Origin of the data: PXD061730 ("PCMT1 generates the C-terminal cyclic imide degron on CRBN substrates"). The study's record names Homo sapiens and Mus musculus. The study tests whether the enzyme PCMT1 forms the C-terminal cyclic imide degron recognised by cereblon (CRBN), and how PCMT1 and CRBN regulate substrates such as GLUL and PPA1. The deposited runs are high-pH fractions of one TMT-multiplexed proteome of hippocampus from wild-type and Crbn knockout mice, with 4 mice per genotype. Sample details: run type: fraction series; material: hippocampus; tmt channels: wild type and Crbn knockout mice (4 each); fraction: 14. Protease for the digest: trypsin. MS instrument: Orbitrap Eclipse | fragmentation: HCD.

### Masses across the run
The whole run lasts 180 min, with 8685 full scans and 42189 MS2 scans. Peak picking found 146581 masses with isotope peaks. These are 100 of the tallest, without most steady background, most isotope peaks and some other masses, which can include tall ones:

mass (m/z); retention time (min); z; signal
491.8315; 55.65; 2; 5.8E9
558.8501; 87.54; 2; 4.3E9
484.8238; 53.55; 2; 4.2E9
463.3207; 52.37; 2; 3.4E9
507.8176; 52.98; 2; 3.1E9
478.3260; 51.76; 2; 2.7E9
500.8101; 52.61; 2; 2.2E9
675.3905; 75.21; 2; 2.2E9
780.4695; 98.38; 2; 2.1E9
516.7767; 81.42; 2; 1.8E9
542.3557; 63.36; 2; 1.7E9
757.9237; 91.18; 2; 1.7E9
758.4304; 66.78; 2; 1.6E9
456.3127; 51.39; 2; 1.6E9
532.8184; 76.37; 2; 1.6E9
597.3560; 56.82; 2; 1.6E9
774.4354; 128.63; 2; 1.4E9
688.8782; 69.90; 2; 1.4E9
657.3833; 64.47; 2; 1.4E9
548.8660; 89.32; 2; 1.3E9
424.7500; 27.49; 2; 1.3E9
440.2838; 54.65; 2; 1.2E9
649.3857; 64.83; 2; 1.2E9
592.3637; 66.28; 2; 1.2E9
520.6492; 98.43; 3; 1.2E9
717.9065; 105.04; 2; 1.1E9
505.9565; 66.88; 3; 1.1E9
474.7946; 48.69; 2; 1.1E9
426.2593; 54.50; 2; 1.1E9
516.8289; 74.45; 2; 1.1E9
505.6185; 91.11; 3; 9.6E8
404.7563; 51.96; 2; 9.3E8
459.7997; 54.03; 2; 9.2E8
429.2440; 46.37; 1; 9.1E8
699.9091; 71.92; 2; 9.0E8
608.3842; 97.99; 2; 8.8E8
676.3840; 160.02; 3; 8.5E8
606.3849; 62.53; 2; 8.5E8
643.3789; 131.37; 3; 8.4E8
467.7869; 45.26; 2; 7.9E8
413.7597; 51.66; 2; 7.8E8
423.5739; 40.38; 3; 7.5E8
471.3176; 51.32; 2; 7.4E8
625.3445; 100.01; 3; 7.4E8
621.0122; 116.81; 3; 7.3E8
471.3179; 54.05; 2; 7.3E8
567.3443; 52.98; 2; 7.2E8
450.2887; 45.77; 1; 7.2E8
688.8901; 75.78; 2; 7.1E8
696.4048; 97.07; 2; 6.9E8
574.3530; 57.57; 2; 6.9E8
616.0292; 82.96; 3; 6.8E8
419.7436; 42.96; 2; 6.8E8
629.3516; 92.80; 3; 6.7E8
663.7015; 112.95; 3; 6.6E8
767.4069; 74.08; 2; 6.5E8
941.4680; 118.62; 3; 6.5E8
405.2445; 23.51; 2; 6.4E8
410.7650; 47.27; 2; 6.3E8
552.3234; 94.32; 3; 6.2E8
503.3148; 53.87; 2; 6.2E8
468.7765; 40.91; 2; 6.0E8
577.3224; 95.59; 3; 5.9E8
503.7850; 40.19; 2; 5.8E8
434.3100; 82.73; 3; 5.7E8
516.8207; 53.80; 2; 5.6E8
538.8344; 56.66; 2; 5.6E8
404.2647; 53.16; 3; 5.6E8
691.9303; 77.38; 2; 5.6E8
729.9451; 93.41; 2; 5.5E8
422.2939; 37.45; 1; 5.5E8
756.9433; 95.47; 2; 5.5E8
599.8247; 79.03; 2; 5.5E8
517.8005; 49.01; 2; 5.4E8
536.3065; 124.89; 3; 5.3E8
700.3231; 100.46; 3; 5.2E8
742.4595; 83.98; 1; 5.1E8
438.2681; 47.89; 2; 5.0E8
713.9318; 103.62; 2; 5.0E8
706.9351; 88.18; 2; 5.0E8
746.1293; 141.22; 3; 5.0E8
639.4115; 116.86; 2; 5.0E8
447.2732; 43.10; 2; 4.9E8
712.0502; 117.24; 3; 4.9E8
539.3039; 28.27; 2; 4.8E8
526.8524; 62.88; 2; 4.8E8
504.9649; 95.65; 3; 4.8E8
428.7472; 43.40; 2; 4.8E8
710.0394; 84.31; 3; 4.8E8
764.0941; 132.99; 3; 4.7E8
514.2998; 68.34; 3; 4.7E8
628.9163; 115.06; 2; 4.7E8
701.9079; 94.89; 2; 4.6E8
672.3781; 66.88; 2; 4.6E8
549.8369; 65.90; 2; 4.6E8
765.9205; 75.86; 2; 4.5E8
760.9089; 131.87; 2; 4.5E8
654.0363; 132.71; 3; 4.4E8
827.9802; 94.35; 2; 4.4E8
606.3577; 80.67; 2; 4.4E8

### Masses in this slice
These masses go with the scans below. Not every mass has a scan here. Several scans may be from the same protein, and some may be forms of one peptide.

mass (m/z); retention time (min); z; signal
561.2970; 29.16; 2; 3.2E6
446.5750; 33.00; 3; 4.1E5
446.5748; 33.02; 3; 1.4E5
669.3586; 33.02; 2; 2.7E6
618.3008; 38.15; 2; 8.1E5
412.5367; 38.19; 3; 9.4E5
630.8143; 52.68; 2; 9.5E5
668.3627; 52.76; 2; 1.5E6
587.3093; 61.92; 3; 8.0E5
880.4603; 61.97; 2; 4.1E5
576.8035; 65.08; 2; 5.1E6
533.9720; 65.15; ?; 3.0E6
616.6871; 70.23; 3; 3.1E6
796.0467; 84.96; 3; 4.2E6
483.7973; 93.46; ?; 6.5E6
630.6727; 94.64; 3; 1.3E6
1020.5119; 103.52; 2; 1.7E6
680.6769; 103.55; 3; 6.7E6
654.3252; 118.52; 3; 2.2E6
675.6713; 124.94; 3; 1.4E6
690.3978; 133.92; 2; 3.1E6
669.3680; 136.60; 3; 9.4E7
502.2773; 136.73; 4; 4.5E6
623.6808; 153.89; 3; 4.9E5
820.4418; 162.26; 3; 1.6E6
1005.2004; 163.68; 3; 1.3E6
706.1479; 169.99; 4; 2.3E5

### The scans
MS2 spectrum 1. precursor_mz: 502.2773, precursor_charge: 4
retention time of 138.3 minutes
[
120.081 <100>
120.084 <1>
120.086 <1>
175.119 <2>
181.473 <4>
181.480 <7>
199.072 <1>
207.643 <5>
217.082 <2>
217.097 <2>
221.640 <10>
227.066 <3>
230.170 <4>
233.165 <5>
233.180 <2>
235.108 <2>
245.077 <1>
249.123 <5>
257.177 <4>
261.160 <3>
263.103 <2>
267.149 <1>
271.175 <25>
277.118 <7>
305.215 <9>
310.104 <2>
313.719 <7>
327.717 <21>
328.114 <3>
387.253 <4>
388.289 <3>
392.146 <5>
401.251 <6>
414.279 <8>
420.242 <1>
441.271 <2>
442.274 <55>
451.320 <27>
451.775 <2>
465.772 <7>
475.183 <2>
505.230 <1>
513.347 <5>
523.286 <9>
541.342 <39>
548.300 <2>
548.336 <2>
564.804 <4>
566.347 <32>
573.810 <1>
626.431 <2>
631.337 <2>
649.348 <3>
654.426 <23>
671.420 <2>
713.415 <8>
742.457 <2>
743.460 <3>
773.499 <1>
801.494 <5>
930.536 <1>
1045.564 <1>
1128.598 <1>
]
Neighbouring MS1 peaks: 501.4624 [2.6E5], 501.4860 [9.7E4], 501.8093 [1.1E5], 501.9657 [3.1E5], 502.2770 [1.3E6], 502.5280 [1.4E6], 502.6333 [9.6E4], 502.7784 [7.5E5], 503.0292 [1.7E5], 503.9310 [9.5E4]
Peak identities:
  451.320 y1 +K[+304.2071]
  566.347 y2 +D
  713.415 y3 +F
  442.274 b1 +[+304.2071]-H
  221.640 b1^2
  541.342 b2 +V
  271.175 b2^2
  654.426 b3 +L
  327.717 b3^2
  801.494 b4 +F
  401.251 b4^2
  930.536 b5 +E
  465.772 b5^2
  1045.564 b6 +D
  523.286 b6^2
  573.810 b7^2 +T
  548.336 y2-H2O
  1128.598 b7-H2O
  564.804 b7-H2O^2
  414.279 a1
  513.347 a2
  626.431 a3
  773.499 a4
  199.072 internal DT-H2O
  217.082 internal DT
  227.066 internal ED-H2O
  233.165 internal LF-CO
  235.108 internal FD-CO
  245.077 internal ED
  249.123 internal TF
  261.160 internal LF
  263.103 internal FD
  277.118 internal FE
  392.146 internal FED
  505.230 internal LFED
  120.081 immonium F
  305.215 tag ion
ID: [+304.2071]-HVLFEDTFFDK[+304.2071], 99%
Protein: Synaptic vesicle glycoprotein 2B (Sv2b, Q8BG39)

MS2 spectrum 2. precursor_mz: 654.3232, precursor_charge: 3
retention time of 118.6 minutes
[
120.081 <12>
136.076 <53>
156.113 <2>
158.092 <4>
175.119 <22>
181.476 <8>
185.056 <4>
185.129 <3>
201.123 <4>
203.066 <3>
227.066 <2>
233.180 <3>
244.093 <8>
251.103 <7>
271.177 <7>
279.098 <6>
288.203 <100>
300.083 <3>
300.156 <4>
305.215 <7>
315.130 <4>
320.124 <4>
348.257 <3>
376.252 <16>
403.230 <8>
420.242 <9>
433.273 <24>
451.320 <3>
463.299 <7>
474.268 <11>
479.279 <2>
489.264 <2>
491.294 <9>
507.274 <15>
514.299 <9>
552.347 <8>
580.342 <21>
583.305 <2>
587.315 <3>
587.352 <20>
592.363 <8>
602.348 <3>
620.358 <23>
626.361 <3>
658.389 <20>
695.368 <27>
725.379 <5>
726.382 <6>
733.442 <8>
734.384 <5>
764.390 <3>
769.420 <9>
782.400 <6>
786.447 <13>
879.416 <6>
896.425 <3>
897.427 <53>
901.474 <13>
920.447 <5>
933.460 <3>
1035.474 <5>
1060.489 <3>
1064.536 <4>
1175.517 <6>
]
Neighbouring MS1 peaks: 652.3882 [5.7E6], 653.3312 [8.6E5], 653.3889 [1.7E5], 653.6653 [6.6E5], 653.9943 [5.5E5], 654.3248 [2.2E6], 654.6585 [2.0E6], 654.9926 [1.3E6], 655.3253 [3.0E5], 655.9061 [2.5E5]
Peak identities:
  175.119 y1 +R
  288.203 y2 +I
  403.230 y3 +D
  474.268 y4 +A
  587.352 y5 +L
  658.389 y6 +A
  786.447 y7 +Q
  901.474 y8 +D
  1064.536 y9 +Y
  376.252 b1 +[+304.2071]-A
  433.273 b2 +G
  580.342 b3 +F
  695.368 b4 +D
  782.400 b5 +S
  897.427 b6 +D
  1060.489 b7 +Y
  1175.517 b8 +D
  158.092 y1-NH3
  271.177 y2-NH3
  769.420 y7-NH3
  764.390 b5-H2O
  879.416 b6-H2O
  348.257 a1
  552.347 a3
  185.056 internal DS-H2O
  185.129 internal AL
  203.066 internal DS
  244.093 internal DQ
  251.103 internal DY-CO
  279.098 internal DY
  300.156 internal LAD
  315.130 internal DQA
  320.124 internal GFD
  120.081 immonium F
  136.076 immonium Y
  305.215 tag ion
ID: [+304.2071]-AGFDSDYDQALADIR, 99%
Protein: DNA mismatch repair protein Msh6 (Msh6, P54276)

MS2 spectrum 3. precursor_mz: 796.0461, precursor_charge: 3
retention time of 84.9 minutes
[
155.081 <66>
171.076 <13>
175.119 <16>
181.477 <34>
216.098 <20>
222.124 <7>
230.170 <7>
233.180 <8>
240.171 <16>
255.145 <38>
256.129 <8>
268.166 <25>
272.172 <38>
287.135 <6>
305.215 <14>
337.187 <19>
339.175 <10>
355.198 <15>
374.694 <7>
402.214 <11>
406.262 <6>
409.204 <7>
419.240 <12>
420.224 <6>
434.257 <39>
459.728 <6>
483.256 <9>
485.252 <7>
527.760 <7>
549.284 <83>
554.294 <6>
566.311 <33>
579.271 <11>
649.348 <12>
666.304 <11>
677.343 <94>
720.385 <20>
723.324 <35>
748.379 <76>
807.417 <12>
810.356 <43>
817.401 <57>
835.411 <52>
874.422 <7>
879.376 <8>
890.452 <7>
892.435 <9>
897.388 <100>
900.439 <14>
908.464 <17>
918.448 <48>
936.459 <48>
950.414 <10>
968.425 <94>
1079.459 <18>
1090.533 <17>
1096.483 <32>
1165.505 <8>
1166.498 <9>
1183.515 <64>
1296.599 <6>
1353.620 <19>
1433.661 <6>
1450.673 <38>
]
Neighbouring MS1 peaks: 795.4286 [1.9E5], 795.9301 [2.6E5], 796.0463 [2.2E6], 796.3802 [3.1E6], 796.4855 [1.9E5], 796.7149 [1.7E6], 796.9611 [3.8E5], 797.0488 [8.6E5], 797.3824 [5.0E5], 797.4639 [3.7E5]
Peak identities:
  175.119 y1 +R
  272.172 y2 +P
  419.240 y3 +F
  579.271 y4 +C[+57.0215]
  666.304 y5 +S
  723.324 y6 +G
  810.356 y7 +S
  897.388 y8 +S
  968.425 y9 +A
  1096.483 y10 +Q
  1183.515 y11 +S
  1296.599 y12 +L
  1353.620 y13 +G
  1450.673 y14 +P
  434.257 b1 +[+304.2071]-E
  549.284 b2 +D
  677.343 b3 +Q
  748.379 b4 +A
  835.411 b5 +S
  936.459 b6 +T
  1090.533 b8 +PG
  255.145 y2-NH3
  402.214 y3-NH3
  879.376 y8-H2O
  950.414 y9-H2O
  1079.459 y10-NH3
  1165.505 y11-H2O
  1166.498 y11-NH3
  817.401 b5-H2O
  918.448 b6-H2O
  406.262 a1
  649.348 a3
  720.385 a4
  807.417 a5
  908.464 a6
  155.081 internal PG
  216.098 internal SQ
  256.129 internal TPG
  268.166 internal PGL
  287.135 internal QAS
  355.198 internal PGLS
  483.256 internal PGLSQ
  554.294 internal PGLSQA
  305.215 tag ion
ID: [+304.2071]-EDQASTPGLSQASSGSC[+57.0215]FPR, 99%
Protein: SURP and G-patch domain-containing protein 2 (Sugp2, Q8CH09)

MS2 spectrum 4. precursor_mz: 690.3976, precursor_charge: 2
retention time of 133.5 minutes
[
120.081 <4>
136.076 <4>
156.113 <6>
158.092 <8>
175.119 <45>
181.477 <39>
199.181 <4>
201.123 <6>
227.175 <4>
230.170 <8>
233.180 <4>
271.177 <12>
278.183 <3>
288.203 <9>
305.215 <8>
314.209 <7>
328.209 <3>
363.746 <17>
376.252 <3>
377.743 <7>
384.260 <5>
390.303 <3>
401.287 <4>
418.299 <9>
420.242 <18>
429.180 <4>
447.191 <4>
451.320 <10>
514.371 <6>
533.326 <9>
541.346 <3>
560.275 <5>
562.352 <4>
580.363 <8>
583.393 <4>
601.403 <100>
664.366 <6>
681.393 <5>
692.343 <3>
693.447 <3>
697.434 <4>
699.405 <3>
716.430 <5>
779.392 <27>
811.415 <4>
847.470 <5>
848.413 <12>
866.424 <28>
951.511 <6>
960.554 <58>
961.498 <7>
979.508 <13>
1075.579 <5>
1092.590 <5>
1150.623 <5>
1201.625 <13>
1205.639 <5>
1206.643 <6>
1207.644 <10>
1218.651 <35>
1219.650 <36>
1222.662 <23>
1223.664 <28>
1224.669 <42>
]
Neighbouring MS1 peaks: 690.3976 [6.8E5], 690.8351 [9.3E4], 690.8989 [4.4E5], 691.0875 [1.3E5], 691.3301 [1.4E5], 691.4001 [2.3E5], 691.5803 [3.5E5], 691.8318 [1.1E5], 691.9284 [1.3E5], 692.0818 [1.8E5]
Peak identities:
  175.119 y1 +R
  288.203 y2 +L
  401.287 y3 +I
  514.371 y4 +L
  601.403 y5 +S
  716.430 y6 +D
  847.470 y7 +M
  960.554 y8 +I
  420.242 b1 +[+304.2071]-D
  533.326 b2 +I
  664.366 b3 +M
  779.392 b4 +D
  866.424 b5 +S
  979.508 b6 +L
  1092.590 b7 +I
  158.092 y1-NH3
  271.177 y2-NH3
  384.260 y3-NH3
  583.393 y5-H2O
  699.405 y6-NH3
  848.413 b5-H2O
  961.498 b6-H2O
  951.511 a6
  681.393 precursor-H2O^2
  199.181 internal LI-CO
  201.123 internal SL
  227.175 internal LI
  314.209 internal SLI
  447.191 internal IMDS
  305.215 tag ion
ID: [+304.2071]-DIMDSLILR, 99%
Protein: Leucine-rich repeat-containing protein 47 (Lrrc47, Q505F5)

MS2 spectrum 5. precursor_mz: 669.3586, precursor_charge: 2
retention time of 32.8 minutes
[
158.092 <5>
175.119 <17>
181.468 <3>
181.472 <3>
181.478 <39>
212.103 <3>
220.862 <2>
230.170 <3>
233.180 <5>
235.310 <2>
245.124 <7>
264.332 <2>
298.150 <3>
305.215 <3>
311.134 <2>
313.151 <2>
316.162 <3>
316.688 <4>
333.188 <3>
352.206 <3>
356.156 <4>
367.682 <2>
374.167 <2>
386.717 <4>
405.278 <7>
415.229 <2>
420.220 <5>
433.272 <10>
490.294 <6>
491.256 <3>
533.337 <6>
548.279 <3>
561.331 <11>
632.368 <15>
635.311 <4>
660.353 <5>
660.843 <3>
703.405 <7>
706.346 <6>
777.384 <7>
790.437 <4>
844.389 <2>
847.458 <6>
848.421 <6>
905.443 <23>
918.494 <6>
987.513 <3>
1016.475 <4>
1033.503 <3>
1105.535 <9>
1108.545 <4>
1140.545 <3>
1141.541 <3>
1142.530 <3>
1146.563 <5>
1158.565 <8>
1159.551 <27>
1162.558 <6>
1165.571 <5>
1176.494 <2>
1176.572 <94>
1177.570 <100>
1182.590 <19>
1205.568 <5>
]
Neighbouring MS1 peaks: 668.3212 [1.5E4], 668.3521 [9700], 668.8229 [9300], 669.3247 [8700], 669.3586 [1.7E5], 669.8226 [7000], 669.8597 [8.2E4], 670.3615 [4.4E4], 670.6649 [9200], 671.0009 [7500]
Peak identities:
  175.119 y1 +R
  333.188 y3 +AS
  420.220 y4 +S
  491.256 y5 +A
  548.279 y6 +G
  635.311 y7 +S
  706.346 y8 +A
  777.384 y9 +A
  848.421 y10 +A
  905.443 y11 +G
  433.272 b1 +[+304.2071]-Q
  490.294 b2 +G
  561.331 b3 +A
  632.368 b4 +A
  703.405 b5 +A
  790.437 b6 +S
  847.458 b7 +G
  918.494 b8 +A
  158.092 y1-NH3
  245.124 y2-NH3
  316.162 y3-NH3
  987.513 b9-H2O
  1146.563 b11-NH3
  405.278 a1
  533.337 a3
  660.353 precursor-H2O^2
  660.843 precursor-NH3^2
  305.215 tag ion
ID: [+304.2071]-QGAAASGASASR, 99%
Protein: DNA mismatch repair protein Msh6 (Msh6, P54276)

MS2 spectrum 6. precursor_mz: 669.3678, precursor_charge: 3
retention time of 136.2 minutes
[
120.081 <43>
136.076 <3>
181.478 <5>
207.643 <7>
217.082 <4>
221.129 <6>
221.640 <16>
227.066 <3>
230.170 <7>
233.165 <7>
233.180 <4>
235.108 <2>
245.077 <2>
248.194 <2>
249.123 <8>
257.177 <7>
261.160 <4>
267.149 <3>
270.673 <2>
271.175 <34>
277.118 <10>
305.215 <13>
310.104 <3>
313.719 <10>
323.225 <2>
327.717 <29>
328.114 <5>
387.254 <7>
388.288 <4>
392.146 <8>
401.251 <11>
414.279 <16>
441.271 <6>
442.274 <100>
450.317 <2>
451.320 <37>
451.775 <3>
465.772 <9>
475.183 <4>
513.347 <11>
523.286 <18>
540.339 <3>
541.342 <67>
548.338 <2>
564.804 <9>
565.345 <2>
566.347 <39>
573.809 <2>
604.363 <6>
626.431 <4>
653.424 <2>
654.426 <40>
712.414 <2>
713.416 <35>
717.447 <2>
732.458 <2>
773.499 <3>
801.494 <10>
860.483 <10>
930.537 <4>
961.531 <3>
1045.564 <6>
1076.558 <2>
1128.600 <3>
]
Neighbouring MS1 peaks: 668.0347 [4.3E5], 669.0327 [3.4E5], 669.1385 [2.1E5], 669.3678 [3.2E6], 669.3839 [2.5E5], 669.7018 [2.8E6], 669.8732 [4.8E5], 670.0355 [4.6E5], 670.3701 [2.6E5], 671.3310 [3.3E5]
Same neutral mass as scan 1, in a different charge state, but 2 min earlier. Recurring here: scan 1's b5, b5^2, b6, b6^2, b7^2, y1, y2 and y3.
Peak identities:
  451.320 y1 +K[+304.2071]
  566.347 y2 +D
  713.416 y3 +F
  860.483 y4 +F
  961.531 y5 +T
  1076.558 y6 +D
  442.274 b1 +[+304.2071]-H
  221.640 b1^2
  541.342 b2 +V
  271.175 b2^2
  654.426 b3 +L
  327.717 b3^2
  801.494 b4 +F
  401.251 b4^2
  930.537 b5 +E
  465.772 b5^2
  1045.564 b6 +D
  523.286 b6^2
  573.809 b7^2 +T
  548.338 y2-H2O
  1128.600 b7-H2O
  564.804 b7-H2O^2
  414.279 a1
  513.347 a2
  626.431 a3
  773.499 a4
  217.082 internal DT
  221.129 internal TF-CO
  227.066 internal ED-H2O
  233.165 internal LF-CO
  245.077 internal ED
  249.123 internal TF
  261.160 internal LF
  277.118 internal FE
  392.146 internal FED
  120.081 immonium F
  305.215 tag ion
ID: [+304.2071]-HVLFEDTFFDK[+304.2071], 99%
Protein: Synaptic vesicle glycoprotein 2B (Sv2b, Q8BG39)

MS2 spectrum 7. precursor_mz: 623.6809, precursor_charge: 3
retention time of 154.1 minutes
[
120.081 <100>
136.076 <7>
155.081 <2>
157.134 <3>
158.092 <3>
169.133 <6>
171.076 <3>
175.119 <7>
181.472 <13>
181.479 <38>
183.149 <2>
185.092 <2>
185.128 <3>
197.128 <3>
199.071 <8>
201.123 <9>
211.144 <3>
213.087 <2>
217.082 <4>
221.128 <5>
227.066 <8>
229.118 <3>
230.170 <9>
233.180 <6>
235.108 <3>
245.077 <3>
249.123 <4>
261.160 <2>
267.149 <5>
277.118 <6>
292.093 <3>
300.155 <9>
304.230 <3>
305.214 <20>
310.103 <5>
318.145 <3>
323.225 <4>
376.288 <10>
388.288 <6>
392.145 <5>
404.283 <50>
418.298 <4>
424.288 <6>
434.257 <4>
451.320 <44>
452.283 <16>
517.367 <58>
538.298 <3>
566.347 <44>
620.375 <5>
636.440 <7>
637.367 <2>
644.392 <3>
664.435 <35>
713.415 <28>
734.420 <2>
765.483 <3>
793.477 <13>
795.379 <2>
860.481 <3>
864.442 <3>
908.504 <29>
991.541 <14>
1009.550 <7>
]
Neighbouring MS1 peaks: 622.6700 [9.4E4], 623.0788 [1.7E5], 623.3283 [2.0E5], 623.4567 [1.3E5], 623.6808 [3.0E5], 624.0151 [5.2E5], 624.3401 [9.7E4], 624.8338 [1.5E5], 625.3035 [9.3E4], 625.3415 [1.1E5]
Relative to scan 1, this peptide measures about 137.06 Da lighter. Recurring here: scan 1's y1, y2 and y3. Shifted by that mass: scan 1's b2 to 404.283 (b1 here), b3 to 517.367 (b2 here), b4 to 664.435 (b3 here), b5 to 793.477 (b4 here), b6 to 908.504 (b5 here).
Peak identities:
  451.320 y1 +K[+304.2071]
  566.347 y2 +D
  713.415 y3 +F
  860.481 y4 +F
  404.283 b1 +[+304.2071]-V
  517.367 b2 +L
  664.435 b3 +F
  793.477 b4 +E
  908.504 b5 +D
  1009.550 b6 +T
  991.541 b6-H2O
  376.288 a1
  636.440 a3
  765.483 a4
  199.071 internal DT-H2O
  217.082 internal DT
  221.128 internal TF-CO
  227.066 internal ED-H2O
  245.077 internal ED
  249.123 internal TF
  261.160 internal LF
  277.118 internal FE
  392.145 internal FED
  120.081 immonium F
  305.214 tag ion
ID: [+304.2071]-VLFEDTFFDK[+304.2071], 99%
Protein: Synaptic vesicle glycoprotein 2B (Sv2b, Q8BG39)

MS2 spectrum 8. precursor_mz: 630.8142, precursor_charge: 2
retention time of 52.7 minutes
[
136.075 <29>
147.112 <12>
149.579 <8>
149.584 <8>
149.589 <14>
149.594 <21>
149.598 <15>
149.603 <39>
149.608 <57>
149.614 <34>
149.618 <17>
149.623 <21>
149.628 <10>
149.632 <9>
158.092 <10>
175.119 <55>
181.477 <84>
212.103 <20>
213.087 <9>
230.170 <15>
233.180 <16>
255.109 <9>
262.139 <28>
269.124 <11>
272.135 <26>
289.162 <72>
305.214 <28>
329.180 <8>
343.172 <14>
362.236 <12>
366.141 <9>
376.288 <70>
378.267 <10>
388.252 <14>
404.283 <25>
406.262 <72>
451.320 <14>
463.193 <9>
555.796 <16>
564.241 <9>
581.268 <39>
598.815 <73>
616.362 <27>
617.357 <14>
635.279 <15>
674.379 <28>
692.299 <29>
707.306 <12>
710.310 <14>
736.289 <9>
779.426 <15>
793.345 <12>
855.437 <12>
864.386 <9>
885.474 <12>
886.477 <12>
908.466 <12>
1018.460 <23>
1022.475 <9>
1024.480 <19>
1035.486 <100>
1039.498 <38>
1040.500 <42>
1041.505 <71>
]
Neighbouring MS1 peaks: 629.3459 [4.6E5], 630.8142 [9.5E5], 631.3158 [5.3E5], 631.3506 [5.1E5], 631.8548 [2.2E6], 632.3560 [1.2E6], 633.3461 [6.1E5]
Peak identities:
  175.119 y1 +R
  289.162 y2 +N
  581.268 y4 +YE
  710.310 y5 +E
  404.283 b1 +[+304.2071]-V
  158.092 y1-NH3
  272.135 y2-NH3
  564.241 y4-NH3
  692.299 y5-H2O
  793.345 y6-CH4SO
  616.362 b3-CH4SO
  779.426 b4-CH4SO
  908.466 b5-CH4SO
  376.288 a1
  598.815 precursor-CH4SO^2
  136.075 immonium Y
  305.214 tag ion
ID: [+304.2071]-VM[+15.9949]EYENR, 98%
Protein: Calcium uptake protein 1, mitochondrial (Micu1, Q8VCX5)

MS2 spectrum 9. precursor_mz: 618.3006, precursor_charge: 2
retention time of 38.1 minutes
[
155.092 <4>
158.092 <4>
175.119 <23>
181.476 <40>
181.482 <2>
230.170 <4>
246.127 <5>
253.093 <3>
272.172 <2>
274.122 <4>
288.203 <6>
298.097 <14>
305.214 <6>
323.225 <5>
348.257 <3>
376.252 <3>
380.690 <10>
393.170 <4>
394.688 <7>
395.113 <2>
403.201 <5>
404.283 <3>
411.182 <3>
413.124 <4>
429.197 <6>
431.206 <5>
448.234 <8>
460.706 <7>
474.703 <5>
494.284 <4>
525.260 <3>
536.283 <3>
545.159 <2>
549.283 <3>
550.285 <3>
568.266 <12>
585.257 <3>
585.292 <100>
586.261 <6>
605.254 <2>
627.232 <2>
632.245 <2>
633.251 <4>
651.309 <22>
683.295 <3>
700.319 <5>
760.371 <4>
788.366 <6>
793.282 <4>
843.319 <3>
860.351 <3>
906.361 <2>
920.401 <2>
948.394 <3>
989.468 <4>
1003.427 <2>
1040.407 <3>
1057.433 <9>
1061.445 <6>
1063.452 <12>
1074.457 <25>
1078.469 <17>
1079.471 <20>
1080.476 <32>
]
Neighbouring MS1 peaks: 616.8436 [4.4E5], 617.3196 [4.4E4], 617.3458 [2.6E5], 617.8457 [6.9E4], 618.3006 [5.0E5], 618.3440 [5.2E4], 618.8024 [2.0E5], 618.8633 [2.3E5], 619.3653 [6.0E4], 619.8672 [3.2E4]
Peak identities:
  175.119 y1 +R
  288.203 y2 +L
  448.234 y3 +C[+57.0215]
  585.292 y4 +H
  700.319 y5 +D
  860.351 y6 +C[+57.0215]
  376.252 b1 +[+304.2071]-A
  536.283 b2 +C[+57.0215]
  651.309 b3 +D
  788.366 b4 +H
  394.688 b4^2
  948.394 b5 +C[+57.0215]
  474.703 b5^2
  158.092 y1-NH3
  431.206 y3-NH3
  568.266 y4-NH3
  683.295 y5-NH3
  843.319 y6-NH3
  348.257 a1
  760.371 a4
  920.401 a5
  246.127 internal C[+57.0215]L-CO
  253.093 internal DH
  274.122 internal C[+57.0215]L
  298.097 internal HC[+57.0215]
  411.182 internal HC[+57.0215]L
  413.124 internal C[+57.0215]DH
  305.214 tag ion
ID: [+304.2071]-AC[+57.0215]DHC[+57.0215]LR, 99%
Protein: Protein-lysine N-trimethyltransferase SMYD5 (Smyd5, Q3TYX3)

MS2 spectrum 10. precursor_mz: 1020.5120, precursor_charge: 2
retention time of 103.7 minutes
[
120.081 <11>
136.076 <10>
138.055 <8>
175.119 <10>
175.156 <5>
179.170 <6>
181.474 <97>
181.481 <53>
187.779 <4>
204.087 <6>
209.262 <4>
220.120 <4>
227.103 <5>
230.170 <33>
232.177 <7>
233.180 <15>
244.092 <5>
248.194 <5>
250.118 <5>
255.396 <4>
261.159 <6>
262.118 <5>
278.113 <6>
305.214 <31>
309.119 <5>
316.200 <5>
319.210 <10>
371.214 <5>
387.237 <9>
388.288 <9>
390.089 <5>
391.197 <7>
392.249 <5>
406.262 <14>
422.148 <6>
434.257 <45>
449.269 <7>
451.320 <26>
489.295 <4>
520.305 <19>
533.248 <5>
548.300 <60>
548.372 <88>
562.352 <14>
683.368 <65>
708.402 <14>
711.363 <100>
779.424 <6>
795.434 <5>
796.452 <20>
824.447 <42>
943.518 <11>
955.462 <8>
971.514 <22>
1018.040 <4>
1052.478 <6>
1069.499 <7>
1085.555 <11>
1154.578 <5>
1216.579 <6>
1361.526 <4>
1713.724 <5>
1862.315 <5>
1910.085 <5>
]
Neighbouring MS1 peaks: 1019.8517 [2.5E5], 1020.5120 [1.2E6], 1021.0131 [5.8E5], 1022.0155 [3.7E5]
Peak identities:
  451.320 y1 +K[+304.2071]
  548.372 y2 +P
  708.402 y3 +C[+57.0215]
  795.434 y4 +S
  955.462 y5 +C[+57.0215]
  1069.499 y6 +N
  1216.579 y7 +F
  434.257 b1 +[+304.2071]-E
  548.300 b2 +N
  711.363 b3 +Y
  824.447 b4 +L
  971.514 b5 +F
  1085.555 b6 +N
  1052.478 y6-NH3
  406.262 a1
  520.305 a2
  683.368 a3
  796.452 a4
  943.518 a5
  250.118 internal NY-CO
  261.159 internal LF
  262.118 internal FN
  278.113 internal NY
  391.197 internal NYL
  422.148 internal FNC[+57.0215]
  120.081 immonium F
  136.076 immonium Y
  305.214 tag ion
ID: [+304.2071]-ENYLFNC[+57.0215]SC[+57.0215]PK[+304.2071], 99%
Protein: Protein-lysine N-trimethyltransferase SMYD5 (Smyd5, Q3TYX3)

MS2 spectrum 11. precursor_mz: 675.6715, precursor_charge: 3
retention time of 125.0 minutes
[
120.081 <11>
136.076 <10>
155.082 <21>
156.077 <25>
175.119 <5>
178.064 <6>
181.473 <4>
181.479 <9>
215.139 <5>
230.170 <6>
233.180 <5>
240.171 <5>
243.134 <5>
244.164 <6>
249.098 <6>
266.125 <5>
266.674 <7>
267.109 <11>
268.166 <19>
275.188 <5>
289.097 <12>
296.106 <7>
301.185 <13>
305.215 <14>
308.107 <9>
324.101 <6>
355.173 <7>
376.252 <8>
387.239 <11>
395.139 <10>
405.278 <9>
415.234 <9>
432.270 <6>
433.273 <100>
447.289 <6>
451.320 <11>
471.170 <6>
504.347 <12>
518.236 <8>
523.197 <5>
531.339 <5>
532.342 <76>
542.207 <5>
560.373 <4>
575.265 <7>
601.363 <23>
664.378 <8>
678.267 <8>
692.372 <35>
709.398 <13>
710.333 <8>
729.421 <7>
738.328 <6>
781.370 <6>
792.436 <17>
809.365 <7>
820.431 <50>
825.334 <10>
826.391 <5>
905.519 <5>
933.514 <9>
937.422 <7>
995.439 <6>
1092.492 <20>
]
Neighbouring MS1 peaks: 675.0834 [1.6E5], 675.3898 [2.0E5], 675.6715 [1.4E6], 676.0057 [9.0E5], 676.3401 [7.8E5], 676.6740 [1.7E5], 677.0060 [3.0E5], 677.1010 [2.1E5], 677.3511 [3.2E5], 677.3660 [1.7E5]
Peak identities:
  156.077 y1 +H
  355.173 y3 +AQ
  518.236 y4 +Y
  678.267 y5 +C[+57.0215]
  825.334 y6 +F
  995.439 y8 +GL
  1092.492 y9 +P
  433.273 b1 +[+304.2071]-Q
  532.342 b2 +V
  692.372 b3 +C[+57.0215]
  820.431 b4 +Q
  933.514 b5 +L
  266.125 y2-H2O
  267.109 y2-NH3
  405.278 a1
  504.347 a2
  664.378 a3
  792.436 a4
  905.519 a5
  155.082 internal PG
  268.166 internal LPG
  289.097 internal C[+57.0215]Q
  296.106 internal C[+57.0215]Y-CO
  308.107 internal FC[+57.0215]
  324.101 internal C[+57.0215]Y
  395.139 internal C[+57.0215]YA
  415.234 internal PGLF
  471.170 internal FC[+57.0215]Y
  523.197 internal C[+57.0215]YAQ
  542.207 internal FC[+57.0215]YA
  575.265 internal PGLFC[+57.0215]
  738.328 internal PGLFC[+57.0215]Y
  120.081 immonium F
  136.076 immonium Y
  305.215 tag ion
ID: [+304.2071]-QVC[+57.0215]QLPGLFC[+57.0215]YAQH, 99%
Protein: Mitochondrial carrier homolog 2 (Mtch2, Q791V5)

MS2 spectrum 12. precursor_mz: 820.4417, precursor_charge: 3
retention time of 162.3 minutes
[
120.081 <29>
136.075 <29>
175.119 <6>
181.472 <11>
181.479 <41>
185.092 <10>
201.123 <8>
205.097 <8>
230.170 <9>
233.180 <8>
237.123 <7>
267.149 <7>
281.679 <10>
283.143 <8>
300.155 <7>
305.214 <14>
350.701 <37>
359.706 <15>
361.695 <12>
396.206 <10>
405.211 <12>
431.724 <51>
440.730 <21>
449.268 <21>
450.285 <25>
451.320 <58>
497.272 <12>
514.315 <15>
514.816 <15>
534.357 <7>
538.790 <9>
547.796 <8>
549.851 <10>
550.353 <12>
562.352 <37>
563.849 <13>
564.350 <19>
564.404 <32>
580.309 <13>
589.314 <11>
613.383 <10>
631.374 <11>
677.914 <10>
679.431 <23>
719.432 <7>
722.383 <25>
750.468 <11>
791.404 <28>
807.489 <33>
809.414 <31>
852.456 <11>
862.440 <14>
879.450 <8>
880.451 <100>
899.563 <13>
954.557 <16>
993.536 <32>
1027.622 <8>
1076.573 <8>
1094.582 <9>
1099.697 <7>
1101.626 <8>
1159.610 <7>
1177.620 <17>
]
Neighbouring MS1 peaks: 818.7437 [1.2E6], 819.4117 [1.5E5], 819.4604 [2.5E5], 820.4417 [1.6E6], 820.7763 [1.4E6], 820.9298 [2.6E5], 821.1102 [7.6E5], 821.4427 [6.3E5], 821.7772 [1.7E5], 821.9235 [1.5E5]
Peak identities:
  451.320 y1 +K[+304.2071]
  564.404 y2 +L
  679.431 y3 +D
  750.468 y4 +A
  807.489 y5 +G
  954.557 y6 +F
  1101.626 y7 +F
  449.268 b2 +[+304.2071]-SG
  562.352 b3 +L
  722.383 b4 +C[+57.0215]
  809.414 b5 +S
  880.451 b6 +A
  993.536 b7 +L
  1094.582 b8 +T
  791.404 b5-H2O
  862.440 b6-H2O
  1076.573 b8-H2O
  1177.620 b9-H2O
  534.357 a3
  852.456 a6
  205.097 internal FG
  300.155 internal ADL
  120.081 immonium F
  136.075 immonium Y
  305.214 tag ion
ID: [+304.2071]-SGLC[+57.0215]SALTTYFFGADLK[+304.2071], 99%
Protein: Calcium uptake protein 1, mitochondrial (Micu1, Q8VCX5)

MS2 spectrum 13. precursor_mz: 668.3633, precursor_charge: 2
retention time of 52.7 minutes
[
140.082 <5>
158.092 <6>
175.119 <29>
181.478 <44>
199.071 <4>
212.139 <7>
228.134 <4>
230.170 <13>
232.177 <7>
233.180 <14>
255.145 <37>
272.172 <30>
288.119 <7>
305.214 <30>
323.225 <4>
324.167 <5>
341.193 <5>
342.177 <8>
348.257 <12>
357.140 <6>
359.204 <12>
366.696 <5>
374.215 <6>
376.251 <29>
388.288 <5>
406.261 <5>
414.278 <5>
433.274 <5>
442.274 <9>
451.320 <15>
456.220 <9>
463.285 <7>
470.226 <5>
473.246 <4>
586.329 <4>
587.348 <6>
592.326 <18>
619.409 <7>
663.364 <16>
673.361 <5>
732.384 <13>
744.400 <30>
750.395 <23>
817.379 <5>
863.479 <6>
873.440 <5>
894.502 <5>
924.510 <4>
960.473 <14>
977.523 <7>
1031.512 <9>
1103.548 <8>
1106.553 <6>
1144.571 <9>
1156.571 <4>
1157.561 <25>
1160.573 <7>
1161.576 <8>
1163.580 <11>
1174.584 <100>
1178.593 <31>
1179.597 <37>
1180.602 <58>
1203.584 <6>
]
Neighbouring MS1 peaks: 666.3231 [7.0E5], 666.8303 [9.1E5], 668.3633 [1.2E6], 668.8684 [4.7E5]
Peak identities:
  175.119 y1 +R
  272.172 y2 +P
  359.204 y3 +S
  473.246 y4 +N
  586.329 y5 +L
  673.361 y6 +S
  744.400 y7 +A
  873.440 y8 +E
  960.473 y9 +S
  376.251 b1 +[+304.2071]-A
  463.285 b2 +S
  592.326 b3 +E
  663.364 b4 +A
  750.395 b5 +S
  863.479 b6 +L
  977.523 b7 +N
  158.092 y1-NH3
  255.145 y2-NH3
  341.193 y3-H2O
  342.177 y3-NH3
  456.220 y4-NH3
  732.384 b5-H2O
  1144.571 b9-NH3
  348.257 a1
  288.119 internal SEA
  305.214 tag ion
ID: [+304.2071]-ASEASLNSPR, 99%
Protein: Teneurin-1 (Tenm1, Q9WTS4)

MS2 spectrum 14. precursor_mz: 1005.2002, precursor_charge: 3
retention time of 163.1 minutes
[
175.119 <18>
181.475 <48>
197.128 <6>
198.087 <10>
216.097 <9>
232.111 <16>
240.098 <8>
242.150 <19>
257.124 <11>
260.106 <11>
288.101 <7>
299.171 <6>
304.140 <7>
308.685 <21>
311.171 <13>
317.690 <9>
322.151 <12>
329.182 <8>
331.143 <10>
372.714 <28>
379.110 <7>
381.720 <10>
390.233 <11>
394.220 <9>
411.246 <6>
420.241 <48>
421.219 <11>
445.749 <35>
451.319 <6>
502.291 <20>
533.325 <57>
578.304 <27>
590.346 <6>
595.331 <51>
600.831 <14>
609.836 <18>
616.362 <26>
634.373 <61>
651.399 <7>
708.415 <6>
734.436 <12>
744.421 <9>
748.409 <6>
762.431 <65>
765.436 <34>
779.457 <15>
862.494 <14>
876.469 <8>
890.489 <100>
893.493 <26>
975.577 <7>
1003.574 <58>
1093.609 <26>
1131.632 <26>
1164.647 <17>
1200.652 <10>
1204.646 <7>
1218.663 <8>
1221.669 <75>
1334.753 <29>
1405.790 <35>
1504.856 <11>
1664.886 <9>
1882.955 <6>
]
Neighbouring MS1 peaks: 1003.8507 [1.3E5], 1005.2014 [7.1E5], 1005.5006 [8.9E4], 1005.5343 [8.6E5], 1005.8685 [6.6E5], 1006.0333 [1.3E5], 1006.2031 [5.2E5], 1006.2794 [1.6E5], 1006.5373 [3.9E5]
Peak identities:
  175.119 y1 +R
  411.246 y3 +HV
  595.331 y5 +PS
  708.415 y6 +L
  765.436 y7 +G
  893.493 y8 +Q
  1093.609 y10 +SI
  1164.647 y11 +A
  1221.669 y12 +G
  1334.753 y13 +L
  1405.790 y14 +A
  1504.856 y15 +V
  1664.886 y16 +C[+57.0215]
  1882.955 y18 +SM
  420.241 b1 +[+304.2071]-D
  533.325 b2 +I
  634.373 b3 +T
  762.431 b4 +Q
  890.489 b5 +Q
  1003.574 b6 +L
  1131.632 b7 +Q
  1218.663 b8 +S
  394.220 y3-NH3
  578.304 y5-NH3
  748.409 y7-NH3
  876.469 y8-NH3
  1204.646 y12-NH3
  616.362 b3-H2O
  744.421 b4-H2O
  1200.652 b8-H2O
  734.436 a4
  862.494 a5
  975.577 a6
  198.087 internal QS-H2O
  216.097 internal QS
  232.111 internal C[+57.0215]V-CO
  242.150 internal QL
  257.124 internal QQ
  260.106 internal C[+57.0215]V
  299.171 internal IQG
  304.140 internal PSH-H2O
  311.171 internal LQS-H2O
  322.151 internal PSH
  329.182 internal LQS
  331.143 internal C[+57.0215]VA
  379.110 internal SMC[+57.0215]
  421.219 internal PSHV
ID: [+304.2071]-DITQQLQSMC[+57.0215]VALGASIQGLPSHVR, 99%
Protein: Perilipin-3 (Plin3, Q9DBG5)

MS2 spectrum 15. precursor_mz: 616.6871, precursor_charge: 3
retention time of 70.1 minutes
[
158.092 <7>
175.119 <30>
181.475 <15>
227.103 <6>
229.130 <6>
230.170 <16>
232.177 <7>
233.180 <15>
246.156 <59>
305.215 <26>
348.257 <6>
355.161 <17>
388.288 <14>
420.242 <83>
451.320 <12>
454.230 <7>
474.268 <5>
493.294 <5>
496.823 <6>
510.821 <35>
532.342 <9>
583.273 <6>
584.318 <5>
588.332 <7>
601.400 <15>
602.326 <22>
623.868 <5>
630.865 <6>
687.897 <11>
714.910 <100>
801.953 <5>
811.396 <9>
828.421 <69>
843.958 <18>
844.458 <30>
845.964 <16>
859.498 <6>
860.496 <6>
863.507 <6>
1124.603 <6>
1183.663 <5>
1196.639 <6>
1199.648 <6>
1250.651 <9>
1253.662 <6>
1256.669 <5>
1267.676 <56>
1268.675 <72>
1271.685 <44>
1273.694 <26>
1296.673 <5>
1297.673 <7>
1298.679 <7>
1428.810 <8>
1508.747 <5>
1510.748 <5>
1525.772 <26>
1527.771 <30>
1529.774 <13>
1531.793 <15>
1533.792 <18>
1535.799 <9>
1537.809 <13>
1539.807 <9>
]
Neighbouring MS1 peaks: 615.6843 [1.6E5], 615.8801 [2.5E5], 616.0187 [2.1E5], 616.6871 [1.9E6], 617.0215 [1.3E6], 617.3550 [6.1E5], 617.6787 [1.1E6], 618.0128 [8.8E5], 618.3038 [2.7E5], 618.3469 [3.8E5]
Peak identities:
  175.119 y1 +R
  246.156 y2 +A
  474.268 y4 +VE
  602.326 y5 +Q
  828.421 y7 +PE
  630.865 y8^2 +K[+304.2071]
  1428.810 y10 +PA
  714.910 y10^2
  420.242 b1 +[+304.2071]-D
  588.332 b3 +PA
  510.821 b4^2 +K[+304.2071]
  623.868 b6^2 +PE
  687.897 b7^2 +Q
  801.953 b9^2 +VE
  158.092 y1-NH3
  229.130 y2-NH3
  584.318 y5-H2O
  811.396 y7-NH3
  227.103 internal PE
  355.161 internal PEQ
  454.230 internal PEQV
  583.273 internal PEQVE
  601.400 internal PAK[+304.2071]
  305.215 tag ion
ID: [+304.2071]-DPAK[+304.2071]PEQVEAR, 99%
Protein: Perilipin-3 (Plin3, Q9DBG5)

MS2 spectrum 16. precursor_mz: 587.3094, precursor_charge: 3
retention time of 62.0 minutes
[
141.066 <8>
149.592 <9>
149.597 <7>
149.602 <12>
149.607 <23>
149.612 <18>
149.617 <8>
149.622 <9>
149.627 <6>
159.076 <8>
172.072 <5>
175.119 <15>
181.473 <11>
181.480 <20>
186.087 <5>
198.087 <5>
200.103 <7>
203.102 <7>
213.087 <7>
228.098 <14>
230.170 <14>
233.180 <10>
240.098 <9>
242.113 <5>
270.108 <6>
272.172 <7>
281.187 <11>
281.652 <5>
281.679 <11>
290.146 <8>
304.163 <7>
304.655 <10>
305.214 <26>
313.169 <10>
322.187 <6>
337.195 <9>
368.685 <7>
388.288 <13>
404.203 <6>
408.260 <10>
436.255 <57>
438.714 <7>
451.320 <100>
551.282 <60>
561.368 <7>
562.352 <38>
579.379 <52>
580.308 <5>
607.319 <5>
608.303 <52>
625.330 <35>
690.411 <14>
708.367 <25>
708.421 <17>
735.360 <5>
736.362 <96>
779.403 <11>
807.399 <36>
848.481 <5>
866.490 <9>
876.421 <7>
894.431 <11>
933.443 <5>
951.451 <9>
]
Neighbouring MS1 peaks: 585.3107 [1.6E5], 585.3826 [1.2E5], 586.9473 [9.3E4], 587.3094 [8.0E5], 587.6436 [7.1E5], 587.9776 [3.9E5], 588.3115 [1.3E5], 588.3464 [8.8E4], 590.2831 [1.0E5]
Peak identities:
  451.320 y1 +K[+304.2071]
  579.379 y2 +Q
  708.421 y3 +E
  866.490 y5 +GT
  436.255 b1 +[+304.2071]-M
  551.282 b2 +N[+0.9840]
  608.303 b3 +G
  736.362 b4 +Q
  807.399 b5 +A
  894.431 b6 +S
  951.451 b7 +G
  561.368 y2-H2O
  562.352 y2-NH3
  281.679 y2-NH3^2
  690.411 y3-H2O
  848.481 y5-H2O
  876.421 b6-H2O
  933.443 b7-H2O
  408.260 a1
  580.308 a3
  708.367 a4
  779.403 a5
  141.066 internal AS-H2O
  159.076 internal AS
  186.087 internal GQ
  200.103 internal QA
  305.214 tag ion
ID: [+304.2071]-MN[+0.9840]GQASGTEQK[+304.2071], 99%
Protein: Protein AF1q (Mllt11, P97783)

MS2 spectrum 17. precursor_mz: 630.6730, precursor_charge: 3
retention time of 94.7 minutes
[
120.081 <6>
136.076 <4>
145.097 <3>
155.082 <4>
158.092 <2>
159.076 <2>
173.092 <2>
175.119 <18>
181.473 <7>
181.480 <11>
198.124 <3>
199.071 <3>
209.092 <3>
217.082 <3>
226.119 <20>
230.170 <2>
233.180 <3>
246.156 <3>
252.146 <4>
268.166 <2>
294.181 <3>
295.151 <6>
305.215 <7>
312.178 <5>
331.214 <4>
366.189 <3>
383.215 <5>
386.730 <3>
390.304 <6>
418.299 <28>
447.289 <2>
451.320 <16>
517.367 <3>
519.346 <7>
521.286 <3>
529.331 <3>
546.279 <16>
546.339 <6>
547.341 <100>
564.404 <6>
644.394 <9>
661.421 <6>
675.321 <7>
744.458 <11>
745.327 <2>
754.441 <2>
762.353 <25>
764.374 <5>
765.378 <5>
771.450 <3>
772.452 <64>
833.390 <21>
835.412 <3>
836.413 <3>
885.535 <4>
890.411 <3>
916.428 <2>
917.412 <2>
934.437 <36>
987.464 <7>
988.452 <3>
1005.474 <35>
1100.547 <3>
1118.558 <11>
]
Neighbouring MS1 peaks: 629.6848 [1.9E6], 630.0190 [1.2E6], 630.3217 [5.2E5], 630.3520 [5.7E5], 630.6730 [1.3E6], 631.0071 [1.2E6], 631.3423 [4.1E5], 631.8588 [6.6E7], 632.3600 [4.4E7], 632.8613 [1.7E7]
Peak identities:
  175.119 y1 +R
  312.178 y2 +H
  383.215 y3 +A
  546.279 y4 +Y
  675.321 y5 +E
  762.353 y6 +S
  833.390 y7 +A
  934.437 y8 +T
  1005.474 y9 +A
  1118.558 y10 +I
  418.299 b1 +[+304.2071]-L
  547.341 b2 +E
  644.394 b3 +P
  772.452 b4 +Q
  885.535 b5 +I
  158.092 y1-NH3
  295.151 y2-NH3
  366.189 y3-NH3
  745.327 y6-NH3
  916.428 y8-H2O
  917.412 y8-NH3
  987.464 y9-H2O
  988.452 y9-NH3
  1100.547 y10-H2O
  529.331 b2-H2O
  754.441 b4-H2O
  390.304 a1
  519.346 a2
  744.458 a4
  145.097 internal AT-CO
  155.082 internal AT-H2O
  159.076 internal AS
  173.092 internal AT
  198.124 internal PQ-CO
  199.071 internal SE-H2O
  217.082 internal SE
  226.119 internal PQ
  136.076 immonium Y
  305.215 tag ion
ID: [+304.2071]-LEPQIATASEYAHR, 99%
Protein: Perilipin-3 (Plin3, Q9DBG5)

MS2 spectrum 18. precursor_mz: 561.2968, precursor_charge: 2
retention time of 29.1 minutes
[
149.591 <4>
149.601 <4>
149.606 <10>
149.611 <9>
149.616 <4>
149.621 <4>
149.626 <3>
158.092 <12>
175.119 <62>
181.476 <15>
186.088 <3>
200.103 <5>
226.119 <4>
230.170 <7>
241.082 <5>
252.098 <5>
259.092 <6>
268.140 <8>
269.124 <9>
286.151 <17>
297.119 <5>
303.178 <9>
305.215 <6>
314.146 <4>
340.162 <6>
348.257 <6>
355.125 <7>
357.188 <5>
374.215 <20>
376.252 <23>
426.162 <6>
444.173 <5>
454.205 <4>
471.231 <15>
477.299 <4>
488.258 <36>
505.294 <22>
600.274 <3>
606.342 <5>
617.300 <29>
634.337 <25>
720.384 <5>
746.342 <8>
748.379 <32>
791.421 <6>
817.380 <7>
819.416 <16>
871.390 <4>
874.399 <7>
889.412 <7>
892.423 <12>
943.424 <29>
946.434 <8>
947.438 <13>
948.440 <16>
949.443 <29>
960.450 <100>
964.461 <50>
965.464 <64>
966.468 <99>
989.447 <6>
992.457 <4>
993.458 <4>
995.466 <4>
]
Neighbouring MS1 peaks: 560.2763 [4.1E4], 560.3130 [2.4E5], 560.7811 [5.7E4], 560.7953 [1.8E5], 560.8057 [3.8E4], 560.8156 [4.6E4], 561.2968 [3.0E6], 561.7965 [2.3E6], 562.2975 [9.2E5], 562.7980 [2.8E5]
Peak identities:
  175.119 y1 +R
  303.178 y2 +Q
  374.215 y3 +A
  488.258 y4 +N
  617.300 y5 +E
  746.342 y6 +E
  376.252 b1 +[+304.2071]-A
  505.294 b2 +E
  634.337 b3 +E
  748.379 b4 +N
  819.416 b5 +A
  158.092 y1-NH3
  286.151 y2-NH3
  357.188 y3-NH3
  471.231 y4-NH3
  600.274 y5-NH3
  348.257 a1
  477.299 a2
  606.342 a3
  720.384 a4
  791.421 a5
  314.146 internal NAQ
  444.173 internal EENA
  305.215 tag ion
ID: [+304.2071]-AEENAQR, 99%
Protein: Protein-lysine N-trimethyltransferase SMYD5 (Smyd5, Q3TYX3)

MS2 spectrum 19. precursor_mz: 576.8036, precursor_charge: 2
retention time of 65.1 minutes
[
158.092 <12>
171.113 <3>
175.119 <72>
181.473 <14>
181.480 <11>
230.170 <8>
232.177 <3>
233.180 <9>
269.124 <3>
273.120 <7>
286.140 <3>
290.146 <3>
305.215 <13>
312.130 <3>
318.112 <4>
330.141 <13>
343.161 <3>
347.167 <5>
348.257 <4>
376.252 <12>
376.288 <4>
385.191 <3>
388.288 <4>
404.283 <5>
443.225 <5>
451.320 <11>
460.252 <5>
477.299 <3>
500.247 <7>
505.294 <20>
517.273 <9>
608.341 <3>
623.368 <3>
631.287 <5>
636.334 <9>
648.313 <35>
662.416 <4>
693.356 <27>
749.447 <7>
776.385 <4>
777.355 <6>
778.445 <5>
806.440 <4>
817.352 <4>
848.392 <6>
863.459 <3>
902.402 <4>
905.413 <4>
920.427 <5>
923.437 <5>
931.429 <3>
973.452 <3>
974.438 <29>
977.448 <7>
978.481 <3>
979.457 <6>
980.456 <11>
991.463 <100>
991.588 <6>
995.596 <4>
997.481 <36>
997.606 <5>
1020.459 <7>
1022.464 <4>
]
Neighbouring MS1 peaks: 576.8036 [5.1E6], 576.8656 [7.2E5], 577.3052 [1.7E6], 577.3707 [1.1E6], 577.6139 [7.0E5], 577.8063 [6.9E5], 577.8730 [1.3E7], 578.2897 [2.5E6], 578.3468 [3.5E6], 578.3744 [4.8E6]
Peak identities:
  175.119 y1 +R
  290.146 y2 +D
  347.167 y3 +G
  460.252 y4 +L
  517.273 y5 +G
  648.313 y6 +M
  777.355 y7 +E
  376.252 b1 +[+304.2071]-A
  505.294 b2 +E
  636.334 b3 +M
  693.356 b4 +G
  806.440 b5 +L
  863.459 b6 +G
  978.481 b7 +D
  158.092 y1-NH3
  273.120 y2-NH3
  330.141 y3-NH3
  443.225 y4-NH3
  500.247 y5-NH3
  631.287 y6-NH3
  348.257 a1
  477.299 a2
  608.341 a3
  778.445 a5
  171.113 internal GL
  286.140 internal LGD
  318.112 internal EMG
  343.161 internal GLGD
  305.215 tag ion
ID: [+304.2071]-AEMGLGDR, 99%
Protein: Sodium-dependent phosphate transporter 1 (Slc20a1, Q61609)

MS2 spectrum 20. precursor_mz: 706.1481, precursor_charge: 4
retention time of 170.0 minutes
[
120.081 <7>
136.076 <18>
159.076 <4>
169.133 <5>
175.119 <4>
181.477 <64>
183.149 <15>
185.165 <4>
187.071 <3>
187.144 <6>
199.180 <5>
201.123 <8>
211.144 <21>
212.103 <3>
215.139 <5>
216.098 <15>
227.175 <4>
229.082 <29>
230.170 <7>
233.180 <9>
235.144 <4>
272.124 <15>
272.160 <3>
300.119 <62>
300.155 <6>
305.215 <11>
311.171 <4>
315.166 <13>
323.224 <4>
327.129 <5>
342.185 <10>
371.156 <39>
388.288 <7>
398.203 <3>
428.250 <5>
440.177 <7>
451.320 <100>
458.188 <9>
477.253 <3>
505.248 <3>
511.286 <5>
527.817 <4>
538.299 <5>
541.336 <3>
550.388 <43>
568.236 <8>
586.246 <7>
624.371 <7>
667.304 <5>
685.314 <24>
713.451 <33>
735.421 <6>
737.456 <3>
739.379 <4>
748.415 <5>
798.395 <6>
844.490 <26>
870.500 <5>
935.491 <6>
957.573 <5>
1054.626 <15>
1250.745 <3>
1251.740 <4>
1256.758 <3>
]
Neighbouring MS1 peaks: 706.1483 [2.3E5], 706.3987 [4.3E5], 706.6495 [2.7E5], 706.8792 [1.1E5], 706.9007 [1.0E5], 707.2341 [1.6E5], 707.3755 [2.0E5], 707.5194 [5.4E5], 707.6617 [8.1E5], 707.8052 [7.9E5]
Peak identities:
  451.320 y1 +K[+304.2071]
  550.388 y2 +V
  713.451 y3 +Y
  844.490 y4 +M
  957.573 y5 +L
  1054.626 y6 +P
  527.817 y6^2
  229.082 b2 +[+42.0106]-AD
  300.119 b3 +A
  371.156 b4 +A
  458.188 b5 +S
  586.246 b6 +Q
  685.314 b7 +V
  798.395 b8 +L
  440.177 b5-H2O
  568.236 b6-H2O
  667.304 b7-H2O
  272.124 a3
  159.076 internal AS
  183.149 internal PL-CO
  187.071 internal DA
  187.144 internal LT-CO
  199.180 internal LL-CO
  201.123 internal LS
  211.144 internal PL
  215.139 internal LT
  216.098 internal SQ
  227.175 internal LL
  272.160 internal GLT
  315.166 internal SQV
  342.185 internal PLM
  428.250 internal SQVL
  505.248 internal PLMY
  136.076 immonium Y
  305.215 tag ion
ID: [+42.0106]-ADAASQVLLGSGLTILSQPLMYVK[+304.2071], 99%
Protein: Mitochondrial carrier homolog 2 (Mtch2, Q791V5)

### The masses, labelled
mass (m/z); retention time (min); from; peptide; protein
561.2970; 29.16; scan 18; [+304.2071]-AEENAQR; Smyd5
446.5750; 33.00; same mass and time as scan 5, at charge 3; [+304.2071]-QGAAASGASASR; Msh6
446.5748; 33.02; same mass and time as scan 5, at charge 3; [+304.2071]-QGAAASGASASR; Msh6
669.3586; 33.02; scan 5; [+304.2071]-QGAAASGASASR; Msh6
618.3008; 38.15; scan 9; [+304.2071]-AC[+57.0215]DHC[+57.0215]LR; Smyd5
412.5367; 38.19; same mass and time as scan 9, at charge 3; [+304.2071]-AC[+57.0215]DHC[+57.0215]LR; Smyd5
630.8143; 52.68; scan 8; [+304.2071]-VM[+15.9949]EYENR; Micu1
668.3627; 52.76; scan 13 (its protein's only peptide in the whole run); [+304.2071]-ASEASLNSPR; Tenm1 (rests on one peptide)
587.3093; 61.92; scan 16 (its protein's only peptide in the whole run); [+304.2071]-MN[+0.9840]GQASGTEQK[+304.2071]; Mllt11 (rests on one peptide)
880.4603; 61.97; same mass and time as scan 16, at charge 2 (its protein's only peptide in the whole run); [+304.2071]-MN[+0.9840]GQASGTEQK[+304.2071]; Mllt11 (rests on one peptide)
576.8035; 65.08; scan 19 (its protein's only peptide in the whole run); [+304.2071]-AEMGLGDR; Slc20a1 (rests on one peptide)
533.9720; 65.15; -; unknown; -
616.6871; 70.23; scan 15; [+304.2071]-DPAK[+304.2071]PEQVEAR; Plin3
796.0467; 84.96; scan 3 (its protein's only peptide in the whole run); [+304.2071]-EDQASTPGLSQASSGSC[+57.0215]FPR; Sugp2 (rests on one peptide)
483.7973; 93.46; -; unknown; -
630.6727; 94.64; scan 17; [+304.2071]-LEPQIATASEYAHR; Plin3
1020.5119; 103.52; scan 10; [+304.2071]-ENYLFNC[+57.0215]SC[+57.0215]PK[+304.2071]; Smyd5
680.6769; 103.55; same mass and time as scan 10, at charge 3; [+304.2071]-ENYLFNC[+57.0215]SC[+57.0215]PK[+304.2071]; Smyd5
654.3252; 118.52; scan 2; [+304.2071]-AGFDSDYDQALADIR; Msh6
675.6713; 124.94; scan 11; [+304.2071]-QVC[+57.0215]QLPGLFC[+57.0215]YAQH; Mtch2
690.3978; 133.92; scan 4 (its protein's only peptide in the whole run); [+304.2071]-DIMDSLILR; Lrrc47 (rests on one peptide)
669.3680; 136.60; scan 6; [+304.2071]-HVLFEDTFFDK[+304.2071]; Sv2b
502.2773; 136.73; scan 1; [+304.2071]-HVLFEDTFFDK[+304.2071]; Sv2b
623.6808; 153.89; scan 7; [+304.2071]-VLFEDTFFDK[+304.2071]; Sv2b
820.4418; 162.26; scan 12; [+304.2071]-SGLC[+57.0215]SALTTYFFGADLK[+304.2071]; Micu1
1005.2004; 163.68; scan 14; [+304.2071]-DITQQLQSMC[+57.0215]VALGASIQGLPSHVR; Plin3
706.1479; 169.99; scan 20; [+42.0106]-ADAASQVLLGSGLTILSQPLMYVK[+304.2071]; Mtch2

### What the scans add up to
- Scans 1, 6 and 7: 2 peptides of Synaptic vesicle glycoprotein 2B (Sv2b, Q8BG39). These scans cover residues 466-476 of its 683 residues.
- Scans 2 and 5: 2 peptides of DNA mismatch repair protein Msh6 (Msh6, P54276). These scans cover residues 30-41 and 928-942 of its 1358 residues.
- Scans 8 and 12: 2 peptides of Calcium uptake protein 1, mitochondrial (Micu1, Q8VCX5). These scans cover residues 113-119 and 274-290 of its 477 residues.
- Scans 9, 10 and 18: 3 peptides of Protein-lysine N-trimethyltransferase SMYD5 (Smyd5, Q3TYX3). These scans cover residues 69-75, 80-86 and 369-379 of its 416 residues.
- Scans 11 and 20: 2 peptides of Mitochondrial carrier homolog 2 (Mtch2, Q791V5). These scans cover residues 2-25 and 47-60 of its 303 residues.
- Scans 14, 15 and 17: 3 peptides of Perilipin-3 (Plin3, Q9DBG5). These scans cover residues 85-98, 319-329 and 336-360 of its 437 residues.